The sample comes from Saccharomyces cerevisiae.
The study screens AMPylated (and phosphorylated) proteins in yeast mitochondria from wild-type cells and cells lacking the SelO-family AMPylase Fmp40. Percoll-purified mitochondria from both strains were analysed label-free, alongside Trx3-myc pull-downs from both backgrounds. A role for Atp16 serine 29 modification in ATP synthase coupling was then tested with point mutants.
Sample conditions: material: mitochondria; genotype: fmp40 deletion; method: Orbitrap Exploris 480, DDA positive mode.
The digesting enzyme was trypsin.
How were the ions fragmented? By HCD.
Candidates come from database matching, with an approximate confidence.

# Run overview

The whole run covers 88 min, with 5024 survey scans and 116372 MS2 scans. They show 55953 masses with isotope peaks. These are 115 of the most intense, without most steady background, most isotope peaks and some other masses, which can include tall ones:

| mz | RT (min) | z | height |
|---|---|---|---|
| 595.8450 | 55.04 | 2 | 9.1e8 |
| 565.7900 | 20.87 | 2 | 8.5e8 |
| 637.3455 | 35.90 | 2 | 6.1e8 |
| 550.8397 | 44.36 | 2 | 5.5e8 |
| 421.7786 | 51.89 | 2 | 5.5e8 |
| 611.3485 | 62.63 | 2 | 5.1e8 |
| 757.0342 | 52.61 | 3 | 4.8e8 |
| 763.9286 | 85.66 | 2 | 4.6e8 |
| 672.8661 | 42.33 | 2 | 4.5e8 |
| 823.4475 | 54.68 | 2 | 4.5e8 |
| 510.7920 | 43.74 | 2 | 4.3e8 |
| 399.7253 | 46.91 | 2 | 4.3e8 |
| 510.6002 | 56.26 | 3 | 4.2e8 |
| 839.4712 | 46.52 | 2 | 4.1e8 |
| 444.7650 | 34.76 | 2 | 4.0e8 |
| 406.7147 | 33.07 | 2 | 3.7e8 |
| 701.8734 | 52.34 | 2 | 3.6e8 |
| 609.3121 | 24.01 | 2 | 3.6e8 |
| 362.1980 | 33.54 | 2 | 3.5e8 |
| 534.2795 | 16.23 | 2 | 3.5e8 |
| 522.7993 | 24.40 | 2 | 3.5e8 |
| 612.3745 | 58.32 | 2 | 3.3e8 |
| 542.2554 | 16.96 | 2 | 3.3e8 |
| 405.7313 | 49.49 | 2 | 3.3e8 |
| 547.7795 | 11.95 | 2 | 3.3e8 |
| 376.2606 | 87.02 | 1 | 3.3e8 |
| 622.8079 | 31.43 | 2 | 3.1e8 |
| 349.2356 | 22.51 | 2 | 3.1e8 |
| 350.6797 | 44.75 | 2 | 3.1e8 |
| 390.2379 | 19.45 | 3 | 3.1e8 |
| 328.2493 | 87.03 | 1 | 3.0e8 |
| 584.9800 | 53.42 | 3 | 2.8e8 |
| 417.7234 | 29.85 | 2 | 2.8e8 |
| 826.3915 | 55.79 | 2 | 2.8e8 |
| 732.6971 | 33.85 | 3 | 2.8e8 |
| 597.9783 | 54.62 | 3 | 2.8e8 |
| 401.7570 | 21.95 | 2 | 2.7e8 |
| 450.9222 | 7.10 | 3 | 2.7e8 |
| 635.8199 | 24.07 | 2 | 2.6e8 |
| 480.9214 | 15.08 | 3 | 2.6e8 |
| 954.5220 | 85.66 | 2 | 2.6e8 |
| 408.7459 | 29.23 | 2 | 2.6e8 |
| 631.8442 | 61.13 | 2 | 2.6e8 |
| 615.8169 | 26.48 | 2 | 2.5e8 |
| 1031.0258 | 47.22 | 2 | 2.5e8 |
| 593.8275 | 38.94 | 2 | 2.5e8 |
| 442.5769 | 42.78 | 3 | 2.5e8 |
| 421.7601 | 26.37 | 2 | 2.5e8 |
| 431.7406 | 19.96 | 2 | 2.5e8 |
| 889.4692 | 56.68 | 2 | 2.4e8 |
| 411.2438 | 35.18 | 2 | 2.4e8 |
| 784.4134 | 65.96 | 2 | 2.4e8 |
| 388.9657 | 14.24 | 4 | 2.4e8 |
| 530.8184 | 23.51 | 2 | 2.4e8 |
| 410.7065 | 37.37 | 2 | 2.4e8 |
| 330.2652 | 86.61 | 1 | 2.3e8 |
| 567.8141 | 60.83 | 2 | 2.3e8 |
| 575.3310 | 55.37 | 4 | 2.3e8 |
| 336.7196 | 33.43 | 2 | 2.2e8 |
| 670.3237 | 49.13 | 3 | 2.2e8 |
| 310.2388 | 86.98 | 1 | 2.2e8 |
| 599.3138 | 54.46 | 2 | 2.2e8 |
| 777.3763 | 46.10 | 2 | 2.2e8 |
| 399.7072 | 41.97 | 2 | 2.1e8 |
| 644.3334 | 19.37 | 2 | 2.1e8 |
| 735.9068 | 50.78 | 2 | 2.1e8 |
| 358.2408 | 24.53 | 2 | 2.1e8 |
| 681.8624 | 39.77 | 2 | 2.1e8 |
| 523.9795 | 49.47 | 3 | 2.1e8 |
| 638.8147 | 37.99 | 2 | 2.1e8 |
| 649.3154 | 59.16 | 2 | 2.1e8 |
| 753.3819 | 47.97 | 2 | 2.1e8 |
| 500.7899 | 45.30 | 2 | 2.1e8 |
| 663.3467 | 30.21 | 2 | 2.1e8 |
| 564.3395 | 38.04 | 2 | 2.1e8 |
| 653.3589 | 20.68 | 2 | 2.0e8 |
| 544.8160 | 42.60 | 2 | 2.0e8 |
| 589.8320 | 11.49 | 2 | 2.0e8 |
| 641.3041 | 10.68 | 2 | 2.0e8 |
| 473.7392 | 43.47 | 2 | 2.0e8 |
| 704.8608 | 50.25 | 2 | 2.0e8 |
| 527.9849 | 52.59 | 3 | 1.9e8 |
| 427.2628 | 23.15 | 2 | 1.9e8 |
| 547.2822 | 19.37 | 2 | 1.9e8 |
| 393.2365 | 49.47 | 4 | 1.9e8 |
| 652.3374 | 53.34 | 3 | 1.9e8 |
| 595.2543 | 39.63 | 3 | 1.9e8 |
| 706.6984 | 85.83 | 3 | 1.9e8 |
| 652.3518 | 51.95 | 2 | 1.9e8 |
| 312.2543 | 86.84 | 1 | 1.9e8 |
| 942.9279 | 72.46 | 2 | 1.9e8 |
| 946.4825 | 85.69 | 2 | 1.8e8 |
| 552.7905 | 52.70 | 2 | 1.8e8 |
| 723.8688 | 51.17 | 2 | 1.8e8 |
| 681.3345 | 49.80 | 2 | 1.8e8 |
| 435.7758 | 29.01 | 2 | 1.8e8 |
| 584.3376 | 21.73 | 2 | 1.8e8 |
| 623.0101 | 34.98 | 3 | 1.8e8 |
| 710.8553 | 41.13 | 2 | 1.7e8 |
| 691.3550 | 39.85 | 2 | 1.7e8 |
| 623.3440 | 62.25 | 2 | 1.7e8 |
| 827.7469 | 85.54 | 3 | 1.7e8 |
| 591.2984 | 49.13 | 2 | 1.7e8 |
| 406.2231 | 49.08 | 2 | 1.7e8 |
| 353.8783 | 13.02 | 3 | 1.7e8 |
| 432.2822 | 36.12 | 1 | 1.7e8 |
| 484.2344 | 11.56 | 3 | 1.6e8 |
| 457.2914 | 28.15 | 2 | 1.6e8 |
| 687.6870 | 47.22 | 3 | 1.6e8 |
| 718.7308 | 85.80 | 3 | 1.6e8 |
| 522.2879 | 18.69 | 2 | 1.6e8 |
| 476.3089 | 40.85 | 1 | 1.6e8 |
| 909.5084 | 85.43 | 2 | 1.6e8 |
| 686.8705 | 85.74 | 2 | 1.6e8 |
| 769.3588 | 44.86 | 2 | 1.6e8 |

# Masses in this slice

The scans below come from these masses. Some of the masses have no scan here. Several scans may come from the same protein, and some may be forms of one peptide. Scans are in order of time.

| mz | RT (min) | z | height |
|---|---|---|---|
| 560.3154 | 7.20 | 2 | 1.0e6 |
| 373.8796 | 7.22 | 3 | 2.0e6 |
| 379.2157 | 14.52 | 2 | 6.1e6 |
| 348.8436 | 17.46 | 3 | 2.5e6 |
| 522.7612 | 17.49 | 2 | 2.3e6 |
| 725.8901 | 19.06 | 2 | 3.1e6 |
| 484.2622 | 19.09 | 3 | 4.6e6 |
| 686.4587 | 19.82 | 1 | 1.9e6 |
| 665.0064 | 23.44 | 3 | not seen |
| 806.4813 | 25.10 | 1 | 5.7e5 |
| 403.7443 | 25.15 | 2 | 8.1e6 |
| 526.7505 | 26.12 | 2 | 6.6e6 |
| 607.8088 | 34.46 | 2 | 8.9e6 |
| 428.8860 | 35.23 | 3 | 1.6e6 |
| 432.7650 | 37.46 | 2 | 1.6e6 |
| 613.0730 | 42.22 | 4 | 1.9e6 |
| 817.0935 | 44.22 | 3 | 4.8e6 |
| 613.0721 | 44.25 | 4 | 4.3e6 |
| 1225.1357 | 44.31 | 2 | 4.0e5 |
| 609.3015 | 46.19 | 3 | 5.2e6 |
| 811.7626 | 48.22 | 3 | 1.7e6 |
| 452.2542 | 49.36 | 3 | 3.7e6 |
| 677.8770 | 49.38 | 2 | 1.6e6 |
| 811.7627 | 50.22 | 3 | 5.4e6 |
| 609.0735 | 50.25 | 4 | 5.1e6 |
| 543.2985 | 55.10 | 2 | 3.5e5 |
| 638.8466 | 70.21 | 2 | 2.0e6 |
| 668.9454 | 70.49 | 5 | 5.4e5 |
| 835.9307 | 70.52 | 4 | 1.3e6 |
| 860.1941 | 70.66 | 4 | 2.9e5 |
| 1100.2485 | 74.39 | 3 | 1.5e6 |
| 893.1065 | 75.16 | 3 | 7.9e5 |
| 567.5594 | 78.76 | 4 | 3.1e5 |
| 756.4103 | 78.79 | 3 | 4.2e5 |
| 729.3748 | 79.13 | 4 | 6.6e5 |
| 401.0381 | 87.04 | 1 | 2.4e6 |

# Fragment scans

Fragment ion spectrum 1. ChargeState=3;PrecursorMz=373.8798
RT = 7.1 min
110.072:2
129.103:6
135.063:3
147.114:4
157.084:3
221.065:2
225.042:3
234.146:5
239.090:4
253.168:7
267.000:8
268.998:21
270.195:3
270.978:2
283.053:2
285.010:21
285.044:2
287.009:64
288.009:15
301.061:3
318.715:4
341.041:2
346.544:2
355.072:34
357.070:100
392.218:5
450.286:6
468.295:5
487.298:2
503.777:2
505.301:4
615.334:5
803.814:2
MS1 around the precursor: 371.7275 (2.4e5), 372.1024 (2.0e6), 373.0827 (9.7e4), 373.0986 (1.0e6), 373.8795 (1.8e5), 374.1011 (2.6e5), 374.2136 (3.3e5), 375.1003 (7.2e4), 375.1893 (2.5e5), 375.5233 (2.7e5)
Peaks accounted for:
- y1, 147.11
- y2, 234.15
- y4, 392.22
- y5, 505.30
- y9++, 503.78
- b2, 270.20
- b4, 468.30
- b5, 615.33
- y1-H2O, 129.10
- b2-NH3, 253.17
- b4-H2O, 450.29
ID: IRPTM(+15.99)IGTSK (90%)
Protein: Branched-chain-amino-acid aminotransferase, mitochondrial (BAT1, P38891)

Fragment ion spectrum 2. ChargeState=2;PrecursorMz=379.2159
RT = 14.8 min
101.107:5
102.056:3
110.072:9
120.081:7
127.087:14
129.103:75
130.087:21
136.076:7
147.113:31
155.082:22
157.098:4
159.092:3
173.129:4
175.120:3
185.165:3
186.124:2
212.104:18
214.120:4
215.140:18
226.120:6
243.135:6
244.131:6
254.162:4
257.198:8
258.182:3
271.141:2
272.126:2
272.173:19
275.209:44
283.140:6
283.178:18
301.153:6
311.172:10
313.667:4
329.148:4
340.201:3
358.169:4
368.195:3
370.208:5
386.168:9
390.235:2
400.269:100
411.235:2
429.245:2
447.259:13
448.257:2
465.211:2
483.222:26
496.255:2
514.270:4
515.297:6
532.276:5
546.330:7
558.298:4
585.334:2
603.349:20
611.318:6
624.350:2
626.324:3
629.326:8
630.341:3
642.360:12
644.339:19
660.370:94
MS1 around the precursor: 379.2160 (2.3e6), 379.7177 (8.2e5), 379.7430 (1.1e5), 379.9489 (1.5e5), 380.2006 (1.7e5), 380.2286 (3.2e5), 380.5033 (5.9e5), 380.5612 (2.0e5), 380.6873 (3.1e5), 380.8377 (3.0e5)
Peaks accounted for:
- y1, 147.11
- y2, 275.21
- y3, 390.24
- y4, 447.26
- y5, 546.33
- y6, 603.35
- y7, 660.37
- b2, 155.08
- b3, 212.10
- b4, 311.17
- b5, 368.20
- b6, 483.22
- b7, 611.32
- y1-H2O, 129.10
- y1-NH3, 130.09
- y2-H2O, 257.20
- y2-NH3, 258.18
- y4-H2O, 429.25
- y6-H2O, 585.33
- y7-H2O, 642.36
- b6-H2O, 465.21
- a2, 127.09
- a4, 283.18
- a5, 340.20
- p-H2O++, 370.21
- int GV, 157.10
- int GGV, 214.12
- int DK, 244.13
- int GGVG, 271.14
- int VGD, 272.13
- int GDK, 301.15
- int GVGD, 329.15
- imm(K), 101.11
ID: PGGVGDKK (99%)
Protein: Branched-chain-amino-acid aminotransferase, mitochondrial (BAT1, P38891)

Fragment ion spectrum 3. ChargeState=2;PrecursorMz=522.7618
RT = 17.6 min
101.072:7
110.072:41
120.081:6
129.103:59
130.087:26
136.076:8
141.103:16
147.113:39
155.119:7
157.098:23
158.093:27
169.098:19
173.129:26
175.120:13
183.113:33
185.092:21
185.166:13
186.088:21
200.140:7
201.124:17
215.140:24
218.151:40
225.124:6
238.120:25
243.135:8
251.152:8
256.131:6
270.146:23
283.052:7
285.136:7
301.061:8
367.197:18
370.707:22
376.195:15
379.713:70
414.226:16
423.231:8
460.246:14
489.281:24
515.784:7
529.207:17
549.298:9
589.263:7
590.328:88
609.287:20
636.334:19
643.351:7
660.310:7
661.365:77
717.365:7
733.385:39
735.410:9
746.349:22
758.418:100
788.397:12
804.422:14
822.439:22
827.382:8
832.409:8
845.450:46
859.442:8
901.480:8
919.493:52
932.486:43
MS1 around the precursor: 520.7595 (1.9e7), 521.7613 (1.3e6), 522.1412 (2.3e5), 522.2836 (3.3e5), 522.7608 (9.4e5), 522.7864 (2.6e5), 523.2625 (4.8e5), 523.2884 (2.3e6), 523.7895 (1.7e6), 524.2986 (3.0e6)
Peaks accounted for:
- y1, 147.11
- y2, 218.15
- y5, 609.29
- y6, 746.35
- y7, 859.44
- b2, 186.09
- y1-H2O, 129.10
- y1-NH3, 130.09
- y2-H2O, 200.14
- y2-NH3, 201.12
- a2, 158.09
- imm(H), 110.07
- imm(F), 120.08
ID: NALHFEDAK (99%)
Protein: Arginine biosynthesis bifunctional protein ArgJ, mitochondrial (ARG7, Q04728)
Probably mixed in: LSSPATLNSR [z=2] - y1 175.12, y3 376.20, y4 489.28, y5 590.33, y6 661.37, y7 758.42, y8 845.45, y9 932.49

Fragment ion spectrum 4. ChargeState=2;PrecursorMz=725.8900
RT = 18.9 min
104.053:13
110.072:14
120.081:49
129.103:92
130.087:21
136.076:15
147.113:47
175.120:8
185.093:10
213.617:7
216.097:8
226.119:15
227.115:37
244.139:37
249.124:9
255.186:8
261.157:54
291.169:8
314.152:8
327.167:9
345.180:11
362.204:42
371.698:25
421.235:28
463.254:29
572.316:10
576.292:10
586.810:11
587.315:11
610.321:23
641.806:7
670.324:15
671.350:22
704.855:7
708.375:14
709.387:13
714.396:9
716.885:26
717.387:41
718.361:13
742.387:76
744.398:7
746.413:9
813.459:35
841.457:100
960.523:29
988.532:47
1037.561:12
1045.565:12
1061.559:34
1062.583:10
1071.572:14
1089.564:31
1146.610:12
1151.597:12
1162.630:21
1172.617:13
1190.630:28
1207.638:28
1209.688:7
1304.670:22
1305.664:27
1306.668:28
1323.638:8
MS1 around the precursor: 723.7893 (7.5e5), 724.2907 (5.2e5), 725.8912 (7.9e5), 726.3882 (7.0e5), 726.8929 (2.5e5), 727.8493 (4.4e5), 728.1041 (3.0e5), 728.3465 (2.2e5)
Peaks accounted for:
- y1, 147.11
- y2, 261.16
- y3, 362.20
- y4, 463.25
- y5, 610.32
- y6, 709.39
- y12, 1207.64
- b2, 244.14
- b7, 671.35
- b8, 742.39
- b8++, 371.70
- b9, 841.46
- b9++, 421.24
- b10, 988.53
- b11, 1089.56
- b12, 1190.63
- b13, 1304.67
- y1-H2O, 129.10
- y1-NH3, 130.09
- y3-NH3, 345.18
- b2-NH3, 227.12
- b11-H2O, 1071.57
- b12-H2O, 1172.62
- b12-H2O++, 586.81
- a8, 714.40
- a9, 813.46
- a12, 1162.63
- p-H2O++, 716.89
- p-NH3++, 717.39
- int PS, 185.09
- int TN, 216.10
- int FT, 249.12
- imm(F), 120.08
- b12-H2O++ 13C, 587.32
- b13 13C, 1305.66
- b13 13C2, 1306.67
ID: SRPSTAAAVFTTNK (99%)
Protein: Arginine biosynthesis bifunctional protein ArgJ, mitochondrial (ARG7, Q04728)

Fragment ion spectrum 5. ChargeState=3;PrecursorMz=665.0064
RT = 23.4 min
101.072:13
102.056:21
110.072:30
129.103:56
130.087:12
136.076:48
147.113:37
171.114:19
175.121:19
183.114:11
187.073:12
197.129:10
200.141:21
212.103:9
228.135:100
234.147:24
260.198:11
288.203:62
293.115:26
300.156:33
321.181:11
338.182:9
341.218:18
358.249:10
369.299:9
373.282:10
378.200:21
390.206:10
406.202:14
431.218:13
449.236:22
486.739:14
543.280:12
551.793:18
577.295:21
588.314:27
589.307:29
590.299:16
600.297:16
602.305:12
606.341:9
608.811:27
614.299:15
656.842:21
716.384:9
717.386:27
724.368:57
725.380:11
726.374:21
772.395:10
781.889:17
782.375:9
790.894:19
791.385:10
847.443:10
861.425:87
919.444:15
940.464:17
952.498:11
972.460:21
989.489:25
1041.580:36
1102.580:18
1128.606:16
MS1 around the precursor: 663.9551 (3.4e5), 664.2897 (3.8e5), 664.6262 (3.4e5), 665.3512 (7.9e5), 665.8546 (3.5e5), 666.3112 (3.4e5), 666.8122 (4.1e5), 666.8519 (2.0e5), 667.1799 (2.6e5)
Peaks accounted for:
- y1, 175.12
- y2, 288.20
- y5, 589.31
- y6, 717.39
- y9, 1041.58
- y10, 1128.61
- y13++, 726.37
- y14++, 790.89
- y15++, 847.44
- y17++, 940.46
- b2, 171.11
- b3, 300.16
- y14-H2O++, 781.89
- y14-NH3++, 782.38
- imm(E), 102.06
- imm(H), 110.07
ID: LGEIEEGHSPNIKGEDLR (99%)
Protein: Altered inheritance of mitochondria protein 39, mitochondrial (AIM39, Q08223)

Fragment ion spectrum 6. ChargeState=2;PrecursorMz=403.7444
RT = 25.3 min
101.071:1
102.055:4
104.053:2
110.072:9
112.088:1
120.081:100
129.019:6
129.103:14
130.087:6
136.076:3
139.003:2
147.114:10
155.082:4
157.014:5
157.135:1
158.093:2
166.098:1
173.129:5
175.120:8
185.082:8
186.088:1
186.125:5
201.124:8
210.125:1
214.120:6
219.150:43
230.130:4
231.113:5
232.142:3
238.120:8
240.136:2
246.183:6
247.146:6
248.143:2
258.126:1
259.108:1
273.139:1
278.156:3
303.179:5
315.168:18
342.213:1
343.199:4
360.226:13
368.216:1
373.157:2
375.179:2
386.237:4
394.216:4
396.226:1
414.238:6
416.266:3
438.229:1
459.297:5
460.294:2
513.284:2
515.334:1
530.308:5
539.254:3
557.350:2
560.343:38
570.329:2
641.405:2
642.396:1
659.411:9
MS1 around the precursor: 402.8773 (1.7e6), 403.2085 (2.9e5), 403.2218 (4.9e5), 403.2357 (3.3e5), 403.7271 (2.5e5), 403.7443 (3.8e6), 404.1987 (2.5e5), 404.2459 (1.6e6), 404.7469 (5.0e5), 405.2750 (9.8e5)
Peaks accounted for:
- y1, 147.11
- y2, 246.18
- y3, 360.23
- y4, 459.30
- y5, 560.34
- y6, 659.41
- b2, 247.15
- y1-H2O, 129.10
- y1-NH3, 130.09
- y3-H2O, 342.21
- y3-NH3, 343.20
- y6-H2O, 641.41
- a2, 219.15
- int VT-CO, 173.13
- int VN-CO, 186.13
- int VT, 201.12
- int VN, 214.12
- int TVN, 315.17
- int VTVN, 414.24
- imm(F), 120.08
ID: FVTVNVK (99%)
Protein: Arginine biosynthesis bifunctional protein ArgJ, mitochondrial (ARG7, Q04728)

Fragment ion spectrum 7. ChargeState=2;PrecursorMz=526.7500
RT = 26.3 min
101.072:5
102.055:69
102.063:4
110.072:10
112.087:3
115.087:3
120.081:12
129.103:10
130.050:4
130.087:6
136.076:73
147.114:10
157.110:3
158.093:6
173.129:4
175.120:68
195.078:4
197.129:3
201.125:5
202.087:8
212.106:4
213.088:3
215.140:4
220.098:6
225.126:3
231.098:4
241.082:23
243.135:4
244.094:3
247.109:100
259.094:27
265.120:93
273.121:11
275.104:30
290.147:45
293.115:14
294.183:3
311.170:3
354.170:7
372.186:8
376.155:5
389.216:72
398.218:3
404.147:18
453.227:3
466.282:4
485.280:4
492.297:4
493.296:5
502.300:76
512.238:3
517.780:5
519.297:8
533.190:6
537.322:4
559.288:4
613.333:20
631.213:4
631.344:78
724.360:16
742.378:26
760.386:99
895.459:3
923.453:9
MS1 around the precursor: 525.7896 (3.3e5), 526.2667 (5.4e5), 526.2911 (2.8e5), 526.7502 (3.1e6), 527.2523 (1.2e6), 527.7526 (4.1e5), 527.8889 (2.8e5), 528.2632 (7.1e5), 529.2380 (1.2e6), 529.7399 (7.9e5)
Peaks accounted for:
- y1, 175.12
- y2, 290.15
- y3, 389.22
- y4, 502.30
- y5, 631.34
- y6, 760.39
- y7, 923.45
- b2, 293.12
- y1-H2O, 157.11
- y1-NH3, 158.09
- y2-NH3, 273.12
- y3-NH3, 372.19
- y5-H2O, 613.33
- y6-H2O, 742.38
- y7-H2O++, 453.23
- b2-H2O, 275.10
- b3-H2O, 404.15
- b4-H2O, 533.19
- a1, 102.06
- a2, 265.12
- int EL-CO, 215.14
- int EL-H2O, 225.13
- int EE-CO, 231.10
- int EE-H2O, 241.08
- int EL, 243.14
- int EE, 259.09
- imm(R-NH3), 112.09
- imm(Y), 136.08
ID: EYEELVDR (99%)
Protein: ATP synthase assembly factor FMC1, mitochondrial (FMC1, P40491)

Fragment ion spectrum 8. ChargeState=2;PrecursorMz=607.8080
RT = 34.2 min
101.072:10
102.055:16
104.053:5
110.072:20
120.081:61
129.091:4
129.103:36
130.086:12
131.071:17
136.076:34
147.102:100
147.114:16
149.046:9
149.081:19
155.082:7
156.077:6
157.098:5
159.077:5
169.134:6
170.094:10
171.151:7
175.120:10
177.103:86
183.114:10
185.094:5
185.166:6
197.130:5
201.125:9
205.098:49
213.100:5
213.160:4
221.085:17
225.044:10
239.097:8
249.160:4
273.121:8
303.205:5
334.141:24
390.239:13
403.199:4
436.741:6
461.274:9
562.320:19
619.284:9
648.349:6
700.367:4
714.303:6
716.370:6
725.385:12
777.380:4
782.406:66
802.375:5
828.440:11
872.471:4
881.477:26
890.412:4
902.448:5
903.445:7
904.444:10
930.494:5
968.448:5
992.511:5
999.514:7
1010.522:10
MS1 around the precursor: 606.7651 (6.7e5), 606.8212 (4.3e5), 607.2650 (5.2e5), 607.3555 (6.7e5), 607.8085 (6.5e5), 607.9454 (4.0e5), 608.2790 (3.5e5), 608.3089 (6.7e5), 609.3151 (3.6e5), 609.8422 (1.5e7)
Peaks accounted for:
- y1, 147.11
- y3, 303.21
- y4, 390.24
- y5, 461.27
- y6, 562.32
- y7, 725.39
- y8, 782.41
- y9, 881.48
- y10, 1010.52
- b2, 205.10
- b3, 334.14
- y1-H2O, 129.10
- y1-NH3, 130.09
- y10-H2O, 992.51
- a2, 177.10
- int VG, 157.10
- int AS, 159.08
- imm(E), 102.06
- imm(F), 120.08
- imm(Y), 136.08
ID: GFEVGYTASGVK (99%)
Protein: Arginine biosynthesis bifunctional protein ArgJ, mitochondrial (ARG7, Q04728)

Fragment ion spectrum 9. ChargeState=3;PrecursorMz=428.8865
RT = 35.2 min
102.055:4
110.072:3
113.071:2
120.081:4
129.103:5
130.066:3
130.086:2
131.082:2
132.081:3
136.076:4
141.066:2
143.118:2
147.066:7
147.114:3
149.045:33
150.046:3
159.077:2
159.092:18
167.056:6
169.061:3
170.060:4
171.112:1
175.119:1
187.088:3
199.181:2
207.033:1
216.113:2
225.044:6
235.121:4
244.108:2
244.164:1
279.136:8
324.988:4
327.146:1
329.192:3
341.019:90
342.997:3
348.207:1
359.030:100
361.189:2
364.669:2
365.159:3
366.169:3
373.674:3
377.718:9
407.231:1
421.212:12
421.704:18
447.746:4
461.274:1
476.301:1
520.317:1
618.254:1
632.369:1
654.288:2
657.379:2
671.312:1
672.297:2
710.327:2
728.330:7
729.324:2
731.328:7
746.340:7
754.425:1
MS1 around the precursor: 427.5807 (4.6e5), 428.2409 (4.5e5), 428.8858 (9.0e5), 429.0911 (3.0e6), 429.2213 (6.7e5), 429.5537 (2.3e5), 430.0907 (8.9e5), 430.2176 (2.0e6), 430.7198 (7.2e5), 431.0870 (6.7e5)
Peaks accounted for:
- y2, 279.14
- y3, 407.23
- y4, 520.32
- y5, 657.38
- y5++, 329.19
- y6, 754.43
- y6++, 377.72
- y8-H2O++, 447.75
- b2-H2O, 169.06
- a1, 102.06
- a2, 159.08
- imm(H), 110.07
- imm(Y), 136.08
- imm(W), 159.09
ID: EGWGTPHIKPY (85%)
Protein: Branched-chain-amino-acid aminotransferase, mitochondrial (BAT1, P38891)

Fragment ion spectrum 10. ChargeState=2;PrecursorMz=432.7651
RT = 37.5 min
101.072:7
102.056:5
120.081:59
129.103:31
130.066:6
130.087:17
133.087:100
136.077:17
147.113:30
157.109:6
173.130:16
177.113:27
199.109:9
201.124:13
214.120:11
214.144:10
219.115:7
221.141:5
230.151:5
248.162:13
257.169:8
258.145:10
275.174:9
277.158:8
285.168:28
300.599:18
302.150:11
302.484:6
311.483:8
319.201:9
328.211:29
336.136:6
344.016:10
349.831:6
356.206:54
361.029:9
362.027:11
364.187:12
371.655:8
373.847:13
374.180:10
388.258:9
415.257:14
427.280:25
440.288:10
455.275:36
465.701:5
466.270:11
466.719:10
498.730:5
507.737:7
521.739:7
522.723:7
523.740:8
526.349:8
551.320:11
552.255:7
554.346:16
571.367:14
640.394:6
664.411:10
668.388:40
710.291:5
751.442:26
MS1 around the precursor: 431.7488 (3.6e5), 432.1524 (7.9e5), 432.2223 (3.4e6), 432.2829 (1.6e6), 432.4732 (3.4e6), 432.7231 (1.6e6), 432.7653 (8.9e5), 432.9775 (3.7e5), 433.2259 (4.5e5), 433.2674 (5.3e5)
Peaks accounted for:
- y1, 147.11
- y2, 275.17
- y3, 388.26
- y4, 551.32
- y5, 664.41
- y6, 751.44
- b2, 201.12
- y1-H2O, 129.10
- y1-NH3, 130.09
- y2-NH3, 258.15
- a2, 173.13
- imm(Q), 101.07
- imm(Y), 136.08
ID: ISLYLQK (99%)
Protein: MIOREX complex component 4 (MRX4, Q12467)

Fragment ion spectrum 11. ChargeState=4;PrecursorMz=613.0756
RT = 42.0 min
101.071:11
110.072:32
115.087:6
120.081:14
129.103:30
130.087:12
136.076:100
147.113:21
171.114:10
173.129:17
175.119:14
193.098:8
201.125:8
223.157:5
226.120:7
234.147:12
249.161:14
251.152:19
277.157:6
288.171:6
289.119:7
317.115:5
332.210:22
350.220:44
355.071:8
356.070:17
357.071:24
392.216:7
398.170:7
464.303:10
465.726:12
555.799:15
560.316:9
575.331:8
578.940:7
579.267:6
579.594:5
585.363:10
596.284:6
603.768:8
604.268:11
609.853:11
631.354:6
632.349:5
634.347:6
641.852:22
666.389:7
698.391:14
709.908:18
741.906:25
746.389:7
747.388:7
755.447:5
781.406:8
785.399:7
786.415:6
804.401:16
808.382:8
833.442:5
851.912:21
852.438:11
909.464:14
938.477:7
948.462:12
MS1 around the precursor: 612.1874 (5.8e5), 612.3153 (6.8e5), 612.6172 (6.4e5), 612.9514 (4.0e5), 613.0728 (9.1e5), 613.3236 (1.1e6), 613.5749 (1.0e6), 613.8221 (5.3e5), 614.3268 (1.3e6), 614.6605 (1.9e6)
Relative to scan 1, the neutral mass is about 1329.66 Da heavier. The peaks in common include that scan's y1, y2 and y4.
Peaks accounted for:
- y1, 147.11
- y2, 234.15
- y4, 392.22
- y10++, 560.32
- y11++, 641.85
- y12++, 698.39
- y13++, 741.91
- y16++, 909.46
- b2, 251.15
- b3, 350.22
- b5, 575.33
- b5++, 288.17
- b6, 632.35
- b7, 747.39
- b8, 804.40
- y1-H2O, 129.10
- y1-NH3, 130.09
- y11-CH4SO++, 609.85
- y12-CH4SO++, 666.39
- y13-CH4SO++, 709.91
- b3-H2O, 332.21
- a2, 223.16
- int IG, 171.11
- int SL-CO, 173.13
- int SL, 201.13
- int PQ, 226.12
- int LY-CO, 249.16
- int LY, 277.16
- int PQGN(+0.98), 398.17
- imm(Q), 101.07
- imm(H), 110.07
- imm(Y), 136.08
ID: HLVPQGN(+0.98)GYSLYIRPTM(+15.99)IGTSK (80%); alternatively HLVPQGNGYSLYIRPTM(+15.99)IGTSK at M+1 (5%)
Protein: Branched-chain-amino-acid aminotransferase, mitochondrial (BAT1, P38891)

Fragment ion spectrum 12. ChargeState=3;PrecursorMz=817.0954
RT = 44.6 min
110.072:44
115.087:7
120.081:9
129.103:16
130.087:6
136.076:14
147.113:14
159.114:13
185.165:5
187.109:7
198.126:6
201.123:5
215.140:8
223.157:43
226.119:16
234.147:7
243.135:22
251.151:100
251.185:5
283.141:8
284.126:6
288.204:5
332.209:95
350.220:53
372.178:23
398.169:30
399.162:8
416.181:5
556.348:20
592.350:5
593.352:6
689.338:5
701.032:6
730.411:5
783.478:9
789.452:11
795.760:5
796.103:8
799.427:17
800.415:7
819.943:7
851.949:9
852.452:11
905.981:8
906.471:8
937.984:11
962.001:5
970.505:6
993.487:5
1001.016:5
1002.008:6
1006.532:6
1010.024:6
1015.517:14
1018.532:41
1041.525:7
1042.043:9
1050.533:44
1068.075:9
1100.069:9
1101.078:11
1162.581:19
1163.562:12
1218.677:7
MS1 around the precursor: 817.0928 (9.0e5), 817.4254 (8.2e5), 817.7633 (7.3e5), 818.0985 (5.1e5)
Peaks accounted for:
- y1, 147.11
- y2, 234.15
- y9, 1006.53
- y15++, 851.95
- y17++, 937.98
- y18++, 1002.01
- y19++, 1050.53
- y20++, 1100.07
- b2, 251.15
- b3, 350.22
- b14++, 800.42
- y1-H2O, 129.10
- y1-NH3, 130.09
- y17-CH4SO++, 905.98
- y18-NH3++, 993.49
- y19-CH4SO++, 1018.53
- y19-H2O++, 1041.53
- b3-H2O, 332.21
- a2, 223.16
- p-CH4SO+++, 795.76
- int PQ-CO, 198.13
- int SL, 201.12
- int PQ, 226.12
- int PQG, 283.14
- int PQGN(+0.98), 398.17
- imm(H), 110.07
- imm(Y), 136.08
- y15++ 13C, 852.45
ID: HLVPQGN(+0.98)GYSLYIRPTM(+15.99)IGTSK (85%)
Protein: Branched-chain-amino-acid aminotransferase, mitochondrial (BAT1, P38891)

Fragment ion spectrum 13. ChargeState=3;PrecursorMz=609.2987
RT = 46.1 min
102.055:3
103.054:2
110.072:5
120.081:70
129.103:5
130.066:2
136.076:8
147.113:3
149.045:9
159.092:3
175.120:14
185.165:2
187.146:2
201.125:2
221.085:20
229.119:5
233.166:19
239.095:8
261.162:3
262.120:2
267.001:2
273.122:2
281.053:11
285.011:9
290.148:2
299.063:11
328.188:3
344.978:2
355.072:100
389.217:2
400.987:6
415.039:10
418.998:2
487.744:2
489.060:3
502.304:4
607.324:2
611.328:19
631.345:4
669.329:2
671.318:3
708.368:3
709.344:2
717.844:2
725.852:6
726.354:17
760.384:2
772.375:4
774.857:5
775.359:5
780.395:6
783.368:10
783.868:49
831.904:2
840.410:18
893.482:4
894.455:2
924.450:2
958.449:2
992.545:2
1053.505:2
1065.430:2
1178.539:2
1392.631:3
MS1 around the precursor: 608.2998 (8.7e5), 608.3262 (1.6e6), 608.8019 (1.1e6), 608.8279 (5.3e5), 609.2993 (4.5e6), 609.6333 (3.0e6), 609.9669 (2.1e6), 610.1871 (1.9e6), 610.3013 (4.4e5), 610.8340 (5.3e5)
Against scan 7, the neutral mass is about 773.39 Da heavier. Shared peaks include that scan's y1, y2, y3, y4, y5 and y6.
Peaks accounted for:
- y1, 175.12
- y2, 290.15
- y3, 389.22
- y4, 502.30
- y5, 631.35
- y6, 760.38
- y11++, 725.85
- y12++, 783.37
- b2, 261.16
- y2-NH3, 273.12
- y12-NH3++, 774.86
- a2, 233.17
- int LVD, 328.19
- imm(E), 102.06
- imm(F), 120.08
- imm(Y), 136.08
- y12-NH3++ 13C, 775.36
ID: FLDNQREYEELVDR (99%)
Protein: ATP synthase assembly factor FMC1, mitochondrial (FMC1, P40491)

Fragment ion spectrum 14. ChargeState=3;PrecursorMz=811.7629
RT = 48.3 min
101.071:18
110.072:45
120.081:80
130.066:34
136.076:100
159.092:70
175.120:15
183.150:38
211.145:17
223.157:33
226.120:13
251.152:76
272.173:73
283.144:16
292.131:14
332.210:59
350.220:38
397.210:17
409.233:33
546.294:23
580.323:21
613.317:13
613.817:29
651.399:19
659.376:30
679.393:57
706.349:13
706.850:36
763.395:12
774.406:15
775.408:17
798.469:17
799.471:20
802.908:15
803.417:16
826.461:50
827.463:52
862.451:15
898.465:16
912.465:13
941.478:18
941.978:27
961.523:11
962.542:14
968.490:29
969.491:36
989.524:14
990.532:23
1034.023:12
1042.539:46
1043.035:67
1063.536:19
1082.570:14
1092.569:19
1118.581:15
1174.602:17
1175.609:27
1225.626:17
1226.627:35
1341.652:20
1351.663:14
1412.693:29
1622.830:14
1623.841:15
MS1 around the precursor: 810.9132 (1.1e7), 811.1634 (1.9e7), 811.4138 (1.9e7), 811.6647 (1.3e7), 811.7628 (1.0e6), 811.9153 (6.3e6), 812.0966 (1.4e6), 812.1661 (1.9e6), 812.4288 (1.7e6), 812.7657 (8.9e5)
Peaks accounted for: nothing assigned
ID: unknown

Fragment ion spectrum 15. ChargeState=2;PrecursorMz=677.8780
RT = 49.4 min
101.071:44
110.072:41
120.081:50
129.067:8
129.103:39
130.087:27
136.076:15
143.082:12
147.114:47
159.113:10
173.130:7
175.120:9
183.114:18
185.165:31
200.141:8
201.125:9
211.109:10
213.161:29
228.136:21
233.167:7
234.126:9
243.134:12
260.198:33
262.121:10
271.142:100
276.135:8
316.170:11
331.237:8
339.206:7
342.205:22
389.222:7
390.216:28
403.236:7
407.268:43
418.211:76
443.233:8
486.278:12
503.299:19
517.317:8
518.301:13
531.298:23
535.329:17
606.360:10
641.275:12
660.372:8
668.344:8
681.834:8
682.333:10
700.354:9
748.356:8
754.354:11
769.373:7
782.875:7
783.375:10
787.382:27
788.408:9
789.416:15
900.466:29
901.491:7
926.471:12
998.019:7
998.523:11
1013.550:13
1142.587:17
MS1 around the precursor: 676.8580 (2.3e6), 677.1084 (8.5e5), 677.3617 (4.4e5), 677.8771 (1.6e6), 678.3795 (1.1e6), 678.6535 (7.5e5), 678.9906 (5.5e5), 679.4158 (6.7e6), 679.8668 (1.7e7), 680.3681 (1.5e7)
Peaks accounted for:
- y1, 147.11
- y2, 260.20
- y6, 700.35
- y7, 787.38
- y8, 900.47
- y9, 1013.55
- y10, 1142.59
- b2, 213.16
- b3, 342.21
- y1-H2O, 129.10
- y1-NH3, 130.09
- y6-H2O, 682.33
- y7-H2O, 769.37
- a2, 185.17
- imm(H), 110.07
ID: VLEILSGHDMIK (99%)
Protein: Altered inheritance of mitochondria protein 39, mitochondrial (AIM39, Q08223)

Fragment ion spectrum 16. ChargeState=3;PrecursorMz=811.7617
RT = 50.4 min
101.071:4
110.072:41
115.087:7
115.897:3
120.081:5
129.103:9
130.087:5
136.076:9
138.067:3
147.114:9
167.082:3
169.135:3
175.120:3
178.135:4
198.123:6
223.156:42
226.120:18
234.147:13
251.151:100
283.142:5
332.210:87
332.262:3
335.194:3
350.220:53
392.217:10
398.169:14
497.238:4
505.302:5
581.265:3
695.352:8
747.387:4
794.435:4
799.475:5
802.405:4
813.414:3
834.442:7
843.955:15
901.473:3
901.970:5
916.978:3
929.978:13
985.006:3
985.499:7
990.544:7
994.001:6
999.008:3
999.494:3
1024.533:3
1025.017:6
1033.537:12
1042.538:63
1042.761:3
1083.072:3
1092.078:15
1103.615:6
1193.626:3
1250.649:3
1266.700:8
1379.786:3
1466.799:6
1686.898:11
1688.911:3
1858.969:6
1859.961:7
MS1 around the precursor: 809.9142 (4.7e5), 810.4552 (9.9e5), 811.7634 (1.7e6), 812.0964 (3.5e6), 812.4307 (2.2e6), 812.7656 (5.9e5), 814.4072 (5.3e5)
Relative to scan 12, the neutral mass is about 16.00 Da lighter. Shared peaks include scan 12's b2, b3, y1 and y2. Moved by the same mass, divided by the ion's charge: scan 12's y9 to 990.54, y15++ to 843.96, y17++ to 929.98, y18++ to 994.00, y19++ to 1042.54.
Peaks accounted for:
- y1, 147.11
- y2, 234.15
- y3, 335.19
- y4, 392.22
- y5, 505.30
- y8, 834.44
- y9, 990.54
- y10, 1103.62
- y11, 1266.70
- y12, 1379.79
- y13, 1466.80
- y15, 1686.90
- y15++, 843.96
- y16++, 901.47
- y17, 1858.97
- y17++, 929.98
- y18++, 994.00
- y19++, 1042.54
- y20++, 1092.08
- b2, 251.15
- b3, 350.22
- b7, 747.39
- y1-H2O, 129.10
- y1-NH3, 130.09
- y18-H2O++, 985.01
- y18-NH3++, 985.50
- y19-H2O++, 1033.54
- y20-H2O++, 1083.07
- b3-H2O, 332.21
- a2, 223.16
- int PQ-CO, 198.12
- int PQ, 226.12
- int PQG, 283.14
- int PQGN(+0.98), 398.17
- imm(Q), 101.07
- imm(H), 110.07
- imm(Y), 136.08
- y16++ 13C, 901.97
- y17 13C, 1859.96
ID: HLVPQGN(+0.98)GYSLYIRPTMIGTSK (99%)
Protein: Branched-chain-amino-acid aminotransferase, mitochondrial (BAT1, P38891)

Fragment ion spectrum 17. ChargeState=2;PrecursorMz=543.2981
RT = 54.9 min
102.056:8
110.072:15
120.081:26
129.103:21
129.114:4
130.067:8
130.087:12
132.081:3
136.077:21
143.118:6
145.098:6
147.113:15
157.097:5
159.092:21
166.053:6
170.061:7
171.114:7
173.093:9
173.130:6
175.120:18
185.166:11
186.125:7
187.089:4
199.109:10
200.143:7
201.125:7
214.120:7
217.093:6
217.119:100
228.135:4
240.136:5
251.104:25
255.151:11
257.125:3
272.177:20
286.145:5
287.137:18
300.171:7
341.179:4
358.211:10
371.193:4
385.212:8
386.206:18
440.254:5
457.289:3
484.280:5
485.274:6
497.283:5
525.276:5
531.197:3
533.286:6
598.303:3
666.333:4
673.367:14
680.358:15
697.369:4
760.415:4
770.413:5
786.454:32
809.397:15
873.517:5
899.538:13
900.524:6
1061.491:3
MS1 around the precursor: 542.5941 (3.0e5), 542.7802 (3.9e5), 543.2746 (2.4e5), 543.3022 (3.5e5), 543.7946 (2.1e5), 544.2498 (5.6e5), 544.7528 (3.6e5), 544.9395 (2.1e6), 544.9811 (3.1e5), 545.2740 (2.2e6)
Peaks accounted for:
- y2, 217.12
- b2, 173.09
- b3, 287.14
- b4, 386.21
- b5, 485.27
- b8, 770.41
- y1-H2O, 102.06
- y2-H2O, 199.11
- a2, 145.10
- a4, 358.21
- int VGLD, 385.21
ID: TANVVGLDVPT (99%)
Protein: ATP synthase assembly factor FMC1, mitochondrial (FMC1, P40491)

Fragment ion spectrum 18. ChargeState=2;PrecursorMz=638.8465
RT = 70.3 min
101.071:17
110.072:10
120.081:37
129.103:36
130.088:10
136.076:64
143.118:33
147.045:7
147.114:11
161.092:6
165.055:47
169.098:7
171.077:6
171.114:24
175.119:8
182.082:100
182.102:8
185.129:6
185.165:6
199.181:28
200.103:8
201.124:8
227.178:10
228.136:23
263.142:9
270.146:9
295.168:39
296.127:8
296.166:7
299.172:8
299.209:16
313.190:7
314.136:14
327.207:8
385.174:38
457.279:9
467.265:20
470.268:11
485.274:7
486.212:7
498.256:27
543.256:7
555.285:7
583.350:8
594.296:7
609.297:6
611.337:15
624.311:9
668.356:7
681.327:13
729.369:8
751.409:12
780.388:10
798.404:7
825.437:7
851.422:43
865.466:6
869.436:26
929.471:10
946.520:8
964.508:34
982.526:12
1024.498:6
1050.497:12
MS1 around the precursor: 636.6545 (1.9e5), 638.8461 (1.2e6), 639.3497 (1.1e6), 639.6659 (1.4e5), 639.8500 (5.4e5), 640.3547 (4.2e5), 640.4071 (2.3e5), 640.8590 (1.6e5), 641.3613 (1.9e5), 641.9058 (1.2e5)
Peaks accounted for:
- y1, 182.08
- y2, 295.17
- b2, 171.11
- b3, 228.14
- b4, 327.21
- b6, 485.27
- b9, 798.40
- b10, 869.44
- b11, 982.53
- b6-H2O, 467.27
- b9-H2O, 780.39
- b11-H2O, 964.51
- a2, 143.12
- a4, 299.21
- a6, 457.28
- int AL, 185.13
- int LL-CO, 199.18
- int LL, 227.18
- int PSE-H2O, 296.13
- int PSE, 314.14
- int PSEA, 385.17
- int PSEAL, 498.26
- imm(Y), 136.08
ID: GLGVGTPSEALLY (99%)
Protein: Branched-chain-amino-acid aminotransferase, mitochondrial (BAT1, P38891)

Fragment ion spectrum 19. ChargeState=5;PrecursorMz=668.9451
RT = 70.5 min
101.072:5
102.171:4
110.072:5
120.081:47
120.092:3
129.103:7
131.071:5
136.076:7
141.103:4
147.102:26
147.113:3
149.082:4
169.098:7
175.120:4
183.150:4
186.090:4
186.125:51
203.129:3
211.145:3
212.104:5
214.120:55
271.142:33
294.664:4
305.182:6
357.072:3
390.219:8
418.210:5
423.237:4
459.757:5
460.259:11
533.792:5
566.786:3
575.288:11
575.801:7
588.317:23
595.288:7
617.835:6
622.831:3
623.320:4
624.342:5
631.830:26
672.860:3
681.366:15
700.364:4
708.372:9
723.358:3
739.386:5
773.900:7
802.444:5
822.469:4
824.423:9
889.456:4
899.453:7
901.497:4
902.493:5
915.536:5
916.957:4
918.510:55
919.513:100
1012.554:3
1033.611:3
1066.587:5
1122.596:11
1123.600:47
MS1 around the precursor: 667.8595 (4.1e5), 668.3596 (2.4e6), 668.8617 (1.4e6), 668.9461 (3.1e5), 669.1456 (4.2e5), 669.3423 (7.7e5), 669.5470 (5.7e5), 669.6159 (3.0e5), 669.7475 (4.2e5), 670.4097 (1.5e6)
Peaks accounted for:
- y1, 147.11
- y3, 305.18
- y5, 588.32
- y5++, 294.66
- y7, 802.44
- y8, 915.54
- y12++, 700.36
- y13++, 773.90
- y14++, 824.42
- y16++, 916.96
- b2, 212.10
- b4++, 214.12
- b10++, 575.29
- b11++, 631.83
- b12++, 681.37
- y1-H2O, 129.10
- b11-H2O++, 622.83
- b11-NH3++, 623.32
- b12-NH3++, 672.86
- b16-NH3++, 889.46
- a3, 271.14
- imm(Q), 101.07
- imm(H), 110.07
- imm(F), 120.08
ID: NPSKPRPNEELVFGQTFTDHMLTIPWSAK (99%)
Protein: Branched-chain-amino-acid aminotransferase, mitochondrial (BAT1, P38891)

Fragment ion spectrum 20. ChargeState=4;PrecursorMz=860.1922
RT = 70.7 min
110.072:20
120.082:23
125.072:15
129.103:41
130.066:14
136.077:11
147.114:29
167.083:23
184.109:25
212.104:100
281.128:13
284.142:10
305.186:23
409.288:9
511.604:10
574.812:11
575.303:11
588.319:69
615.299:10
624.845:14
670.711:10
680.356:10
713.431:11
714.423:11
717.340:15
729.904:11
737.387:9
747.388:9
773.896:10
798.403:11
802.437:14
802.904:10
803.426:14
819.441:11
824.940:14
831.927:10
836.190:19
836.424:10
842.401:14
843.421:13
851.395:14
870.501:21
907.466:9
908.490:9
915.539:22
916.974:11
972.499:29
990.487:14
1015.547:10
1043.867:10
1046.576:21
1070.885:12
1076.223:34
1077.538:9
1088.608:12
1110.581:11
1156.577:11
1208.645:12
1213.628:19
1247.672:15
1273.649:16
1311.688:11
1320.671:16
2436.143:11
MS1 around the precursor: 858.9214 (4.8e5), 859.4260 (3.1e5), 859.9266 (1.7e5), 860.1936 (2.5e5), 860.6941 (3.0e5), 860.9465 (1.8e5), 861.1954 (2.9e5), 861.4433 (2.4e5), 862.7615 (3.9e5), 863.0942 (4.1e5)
Against scan 19, the neutral mass is about 97.05 Da heavier. Recurring here: scan 19's y1, y3, y5, y7, y8, y13++ and y16++. Shifted by that mass, divided by the ion's charge: scan 19's b11++ to 680.36 (b12++ here), b12++ to 729.90 (b13++ here).
Peaks accounted for:
- y1, 147.11
- y3, 305.19
- y5, 588.32
- y7, 802.44
- y8, 915.54
- y9, 1046.58
- y13++, 773.90
- y16++, 916.97
- y17++, 990.49
- y27+++, 1043.87
- y28+++, 1076.22
- b2, 212.10
- b12++, 680.36
- b13++, 729.90
- b14++, 803.43
- b15++, 831.93
- y1-H2O, 129.10
- y22-H2O++, 1273.65
- b11-NH3++, 615.30
- a2, 184.11
- int PW, 284.14
- imm(H), 110.07
- imm(F), 120.08
ID: PNPSKPRPNEELVFGQTFTDHMLTIPWSAK (90%)
Protein: Branched-chain-amino-acid aminotransferase, mitochondrial (BAT1, P38891)

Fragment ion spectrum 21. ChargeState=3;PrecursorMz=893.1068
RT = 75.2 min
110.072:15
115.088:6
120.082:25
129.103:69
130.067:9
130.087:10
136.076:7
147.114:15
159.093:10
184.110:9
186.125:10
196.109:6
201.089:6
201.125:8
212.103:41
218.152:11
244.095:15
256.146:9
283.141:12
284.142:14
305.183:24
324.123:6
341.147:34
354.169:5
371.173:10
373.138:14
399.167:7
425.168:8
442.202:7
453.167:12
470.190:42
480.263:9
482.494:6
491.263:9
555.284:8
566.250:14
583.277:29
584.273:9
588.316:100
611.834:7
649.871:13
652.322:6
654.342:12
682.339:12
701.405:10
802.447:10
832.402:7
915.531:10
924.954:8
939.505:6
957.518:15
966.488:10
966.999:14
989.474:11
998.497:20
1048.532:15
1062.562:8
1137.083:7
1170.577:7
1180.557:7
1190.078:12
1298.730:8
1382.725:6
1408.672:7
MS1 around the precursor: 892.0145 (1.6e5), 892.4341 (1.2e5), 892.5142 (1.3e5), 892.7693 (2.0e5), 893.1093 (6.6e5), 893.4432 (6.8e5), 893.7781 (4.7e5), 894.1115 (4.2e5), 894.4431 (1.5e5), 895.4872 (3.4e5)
Relative to scan 19, this peptide measures about 663.39 Da lighter. The peaks in common include that scan's y1, y3, y5, y7 and y8.
Peaks accounted for:
- y1, 147.11
- y2, 218.15
- y3, 305.18
- y4, 491.26
- y5, 588.32
- y6, 701.41
- y7, 802.45
- y8, 915.53
- y9, 1062.56
- y14++, 832.40
- y16++, 924.95
- y17++, 998.50
- b2, 212.10
- b3, 341.15
- b4, 470.19
- b5, 583.28
- b6, 682.34
- y1-H2O, 129.10
- y1-NH3, 130.09
- y2-NH3, 201.13
- y17-CH4SO++, 966.49
- y17-H2O++, 989.47
- b3-NH3, 324.12
- b4-NH3, 453.17
- b5-NH3, 566.25
- a2, 184.11
- int NE, 244.10
- int PW-CO, 256.15
- int PW, 284.14
- int PWS, 371.17
- int NEE, 373.14
- imm(H), 110.07
- imm(F), 120.08
- imm(W), 159.09
ID: PNEELVFGQTFTDHM(+15.99)LTIPWSAK (99%)
Protein: Branched-chain-amino-acid aminotransferase, mitochondrial (BAT1, P38891)

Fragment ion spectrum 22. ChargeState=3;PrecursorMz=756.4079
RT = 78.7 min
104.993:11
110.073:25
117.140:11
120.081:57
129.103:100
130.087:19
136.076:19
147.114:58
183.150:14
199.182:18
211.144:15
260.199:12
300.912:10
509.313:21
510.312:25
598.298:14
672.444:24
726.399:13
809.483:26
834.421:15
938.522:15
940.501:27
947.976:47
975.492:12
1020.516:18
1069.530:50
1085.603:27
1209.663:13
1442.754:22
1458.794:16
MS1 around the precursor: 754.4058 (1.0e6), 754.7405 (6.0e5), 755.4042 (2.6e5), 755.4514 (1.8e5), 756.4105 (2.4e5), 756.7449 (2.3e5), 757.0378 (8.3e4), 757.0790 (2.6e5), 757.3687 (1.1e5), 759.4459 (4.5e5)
Peaks accounted for:
- y1, 147.11
- y2, 260.20
- y7, 809.48
- y8, 938.52
- y9, 1085.60
- y12, 1442.75
- y18++, 1020.52
- b7, 726.40
- b9, 940.50
- b10, 1069.53
- b17++, 947.98
- y1-H2O, 129.10
- y1-NH3, 130.09
- b2-NH3, 211.14
- imm(H), 110.07
- imm(F), 120.08
ID: KVAQGQNVDEIFEHALDIIK (99%)
Protein: ATP synthase assembly factor FMC1, mitochondrial (FMC1, P40491)

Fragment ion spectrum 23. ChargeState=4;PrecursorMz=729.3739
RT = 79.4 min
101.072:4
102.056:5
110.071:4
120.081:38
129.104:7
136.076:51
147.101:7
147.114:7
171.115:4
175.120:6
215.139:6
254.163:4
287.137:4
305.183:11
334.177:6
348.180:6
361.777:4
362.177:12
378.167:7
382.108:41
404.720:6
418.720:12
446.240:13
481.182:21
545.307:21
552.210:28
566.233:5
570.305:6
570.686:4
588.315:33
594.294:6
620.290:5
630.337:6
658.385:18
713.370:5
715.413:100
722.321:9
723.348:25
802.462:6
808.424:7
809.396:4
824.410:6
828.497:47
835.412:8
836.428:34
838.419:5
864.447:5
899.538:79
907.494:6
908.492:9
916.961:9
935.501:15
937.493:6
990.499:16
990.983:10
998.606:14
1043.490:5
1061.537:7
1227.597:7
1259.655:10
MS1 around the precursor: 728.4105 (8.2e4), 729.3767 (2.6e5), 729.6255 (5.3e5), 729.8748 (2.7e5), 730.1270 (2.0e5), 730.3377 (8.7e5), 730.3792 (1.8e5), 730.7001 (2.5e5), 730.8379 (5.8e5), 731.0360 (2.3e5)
Compared with scan 19, the neutral mass is about 426.22 Da lighter. Recurring here: that scan's y1, y3, y5, y7, y14++ and y16++. Moved by the same mass, divided by the ion's charge: scan 19's b10++ to 362.18 (b6++ here), b11++ to 418.72 (b7++ here).
Peaks accounted for:
- y1, 147.11
- y3, 305.18
- y5, 588.32
- y7, 802.46
- y14++, 824.41
- y16++, 916.96
- y17++, 990.50
- b2, 254.16
- b5, 594.29
- b6, 723.35
- b6++, 362.18
- b7, 836.43
- b7++, 418.72
- b8, 935.50
- b10++, 570.31
- y1-H2O, 129.10
- int GQT, 287.14
- imm(Q), 101.07
- imm(E), 102.06
- imm(H), 110.07
- imm(F), 120.08
ID: PRPNEELVFGQTFTDHMLTIPWSAK (99%)
Protein: Branched-chain-amino-acid aminotransferase, mitochondrial (BAT1, P38891)

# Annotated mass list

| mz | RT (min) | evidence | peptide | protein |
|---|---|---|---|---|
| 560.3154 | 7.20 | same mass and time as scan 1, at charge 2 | IRPTM(+15.99)IGTSK | BAT1 |
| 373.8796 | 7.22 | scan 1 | IRPTM(+15.99)IGTSK | BAT1 |
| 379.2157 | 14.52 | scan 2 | PGGVGDKK | BAT1 |
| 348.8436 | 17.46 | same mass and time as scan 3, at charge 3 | NALHFEDAK | ARG7 |
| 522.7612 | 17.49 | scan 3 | NALHFEDAK | ARG7 |
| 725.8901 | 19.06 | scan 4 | SRPSTAAAVFTTNK | ARG7 |
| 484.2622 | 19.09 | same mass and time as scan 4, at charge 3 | SRPSTAAAVFTTNK | ARG7 |
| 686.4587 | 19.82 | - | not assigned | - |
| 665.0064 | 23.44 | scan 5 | LGEIEEGHSPNIKGEDLR | AIM39 |
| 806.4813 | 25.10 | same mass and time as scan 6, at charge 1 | FVTVNVK | ARG7 |
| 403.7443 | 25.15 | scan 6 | FVTVNVK | ARG7 |
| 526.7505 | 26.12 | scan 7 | EYEELVDR | FMC1 |
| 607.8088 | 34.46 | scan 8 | GFEVGYTASGVK | ARG7 |
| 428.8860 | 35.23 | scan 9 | EGWGTPHIKPY | BAT1 |
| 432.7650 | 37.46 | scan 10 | ISLYLQK | MRX4 |
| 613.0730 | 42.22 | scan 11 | HLVPQGN(+0.98)GYSLYIRPTM(+15.99)IGTSK (uncertain) | BAT1 |
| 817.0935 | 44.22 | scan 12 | HLVPQGN(+0.98)GYSLYIRPTM(+15.99)IGTSK | BAT1 |
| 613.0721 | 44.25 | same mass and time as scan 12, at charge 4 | HLVPQGN(+0.98)GYSLYIRPTM(+15.99)IGTSK | BAT1 |
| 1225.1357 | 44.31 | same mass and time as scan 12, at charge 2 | HLVPQGN(+0.98)GYSLYIRPTM(+15.99)IGTSK | BAT1 |
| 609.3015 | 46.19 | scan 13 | FLDNQREYEELVDR | FMC1 |
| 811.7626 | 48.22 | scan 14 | not assigned | - |
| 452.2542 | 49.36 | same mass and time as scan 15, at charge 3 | VLEILSGHDMIK | AIM39 |
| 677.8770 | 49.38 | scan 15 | VLEILSGHDMIK | AIM39 |
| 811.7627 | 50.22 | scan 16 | HLVPQGN(+0.98)GYSLYIRPTMIGTSK | BAT1 |
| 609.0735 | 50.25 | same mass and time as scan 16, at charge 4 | HLVPQGN(+0.98)GYSLYIRPTMIGTSK | BAT1 |
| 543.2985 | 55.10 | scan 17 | TANVVGLDVPT | FMC1 |
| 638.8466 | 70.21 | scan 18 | GLGVGTPSEALLY | BAT1 |
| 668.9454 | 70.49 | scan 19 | NPSKPRPNEELVFGQTFTDHMLTIPWSAK | BAT1 |
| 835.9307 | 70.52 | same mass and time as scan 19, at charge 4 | NPSKPRPNEELVFGQTFTDHMLTIPWSAK | BAT1 |
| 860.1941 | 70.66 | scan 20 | PNPSKPRPNEELVFGQTFTDHMLTIPWSAK | BAT1 |
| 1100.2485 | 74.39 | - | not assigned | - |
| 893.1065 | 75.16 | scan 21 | PNEELVFGQTFTDHM(+15.99)LTIPWSAK | BAT1 |
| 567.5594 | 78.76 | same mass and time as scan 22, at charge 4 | KVAQGQNVDEIFEHALDIIK | FMC1 |
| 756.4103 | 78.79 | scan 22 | KVAQGQNVDEIFEHALDIIK | FMC1 |
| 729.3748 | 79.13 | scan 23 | PRPNEELVFGQTFTDHMLTIPWSAK | BAT1 |
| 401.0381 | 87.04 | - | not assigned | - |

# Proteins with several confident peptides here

- Scans 1, 2, 9, 11, 12, 16, 18, 19, 20, 21 and 23: 9 peptides of Branched-chain-amino-acid aminotransferase, mitochondrial (BAT1, P38891). These scans cover residues 34-74, 148-182 and 212-219 of its 393 residues.
- Scans 3, 4, 6 and 8: 4 peptides of Arginine biosynthesis bifunctional protein ArgJ, mitochondrial (ARG7, Q04728). These scans cover residues 31-42, 58-71 and 306-321 of its 441 residues.
- Scans 5 and 15: 2 peptides of Altered inheritance of mitochondria protein 39, mitochondrial (AIM39, Q08223). These scans cover residues 123-140 and 219-230 of its 395 residues.
- Scans 7, 13, 17 and 22: 4 peptides of ATP synthase assembly factor FMC1, mitochondrial (FMC1, P40491). These scans cover residues 96-129 and 145-155 of its 155 residues.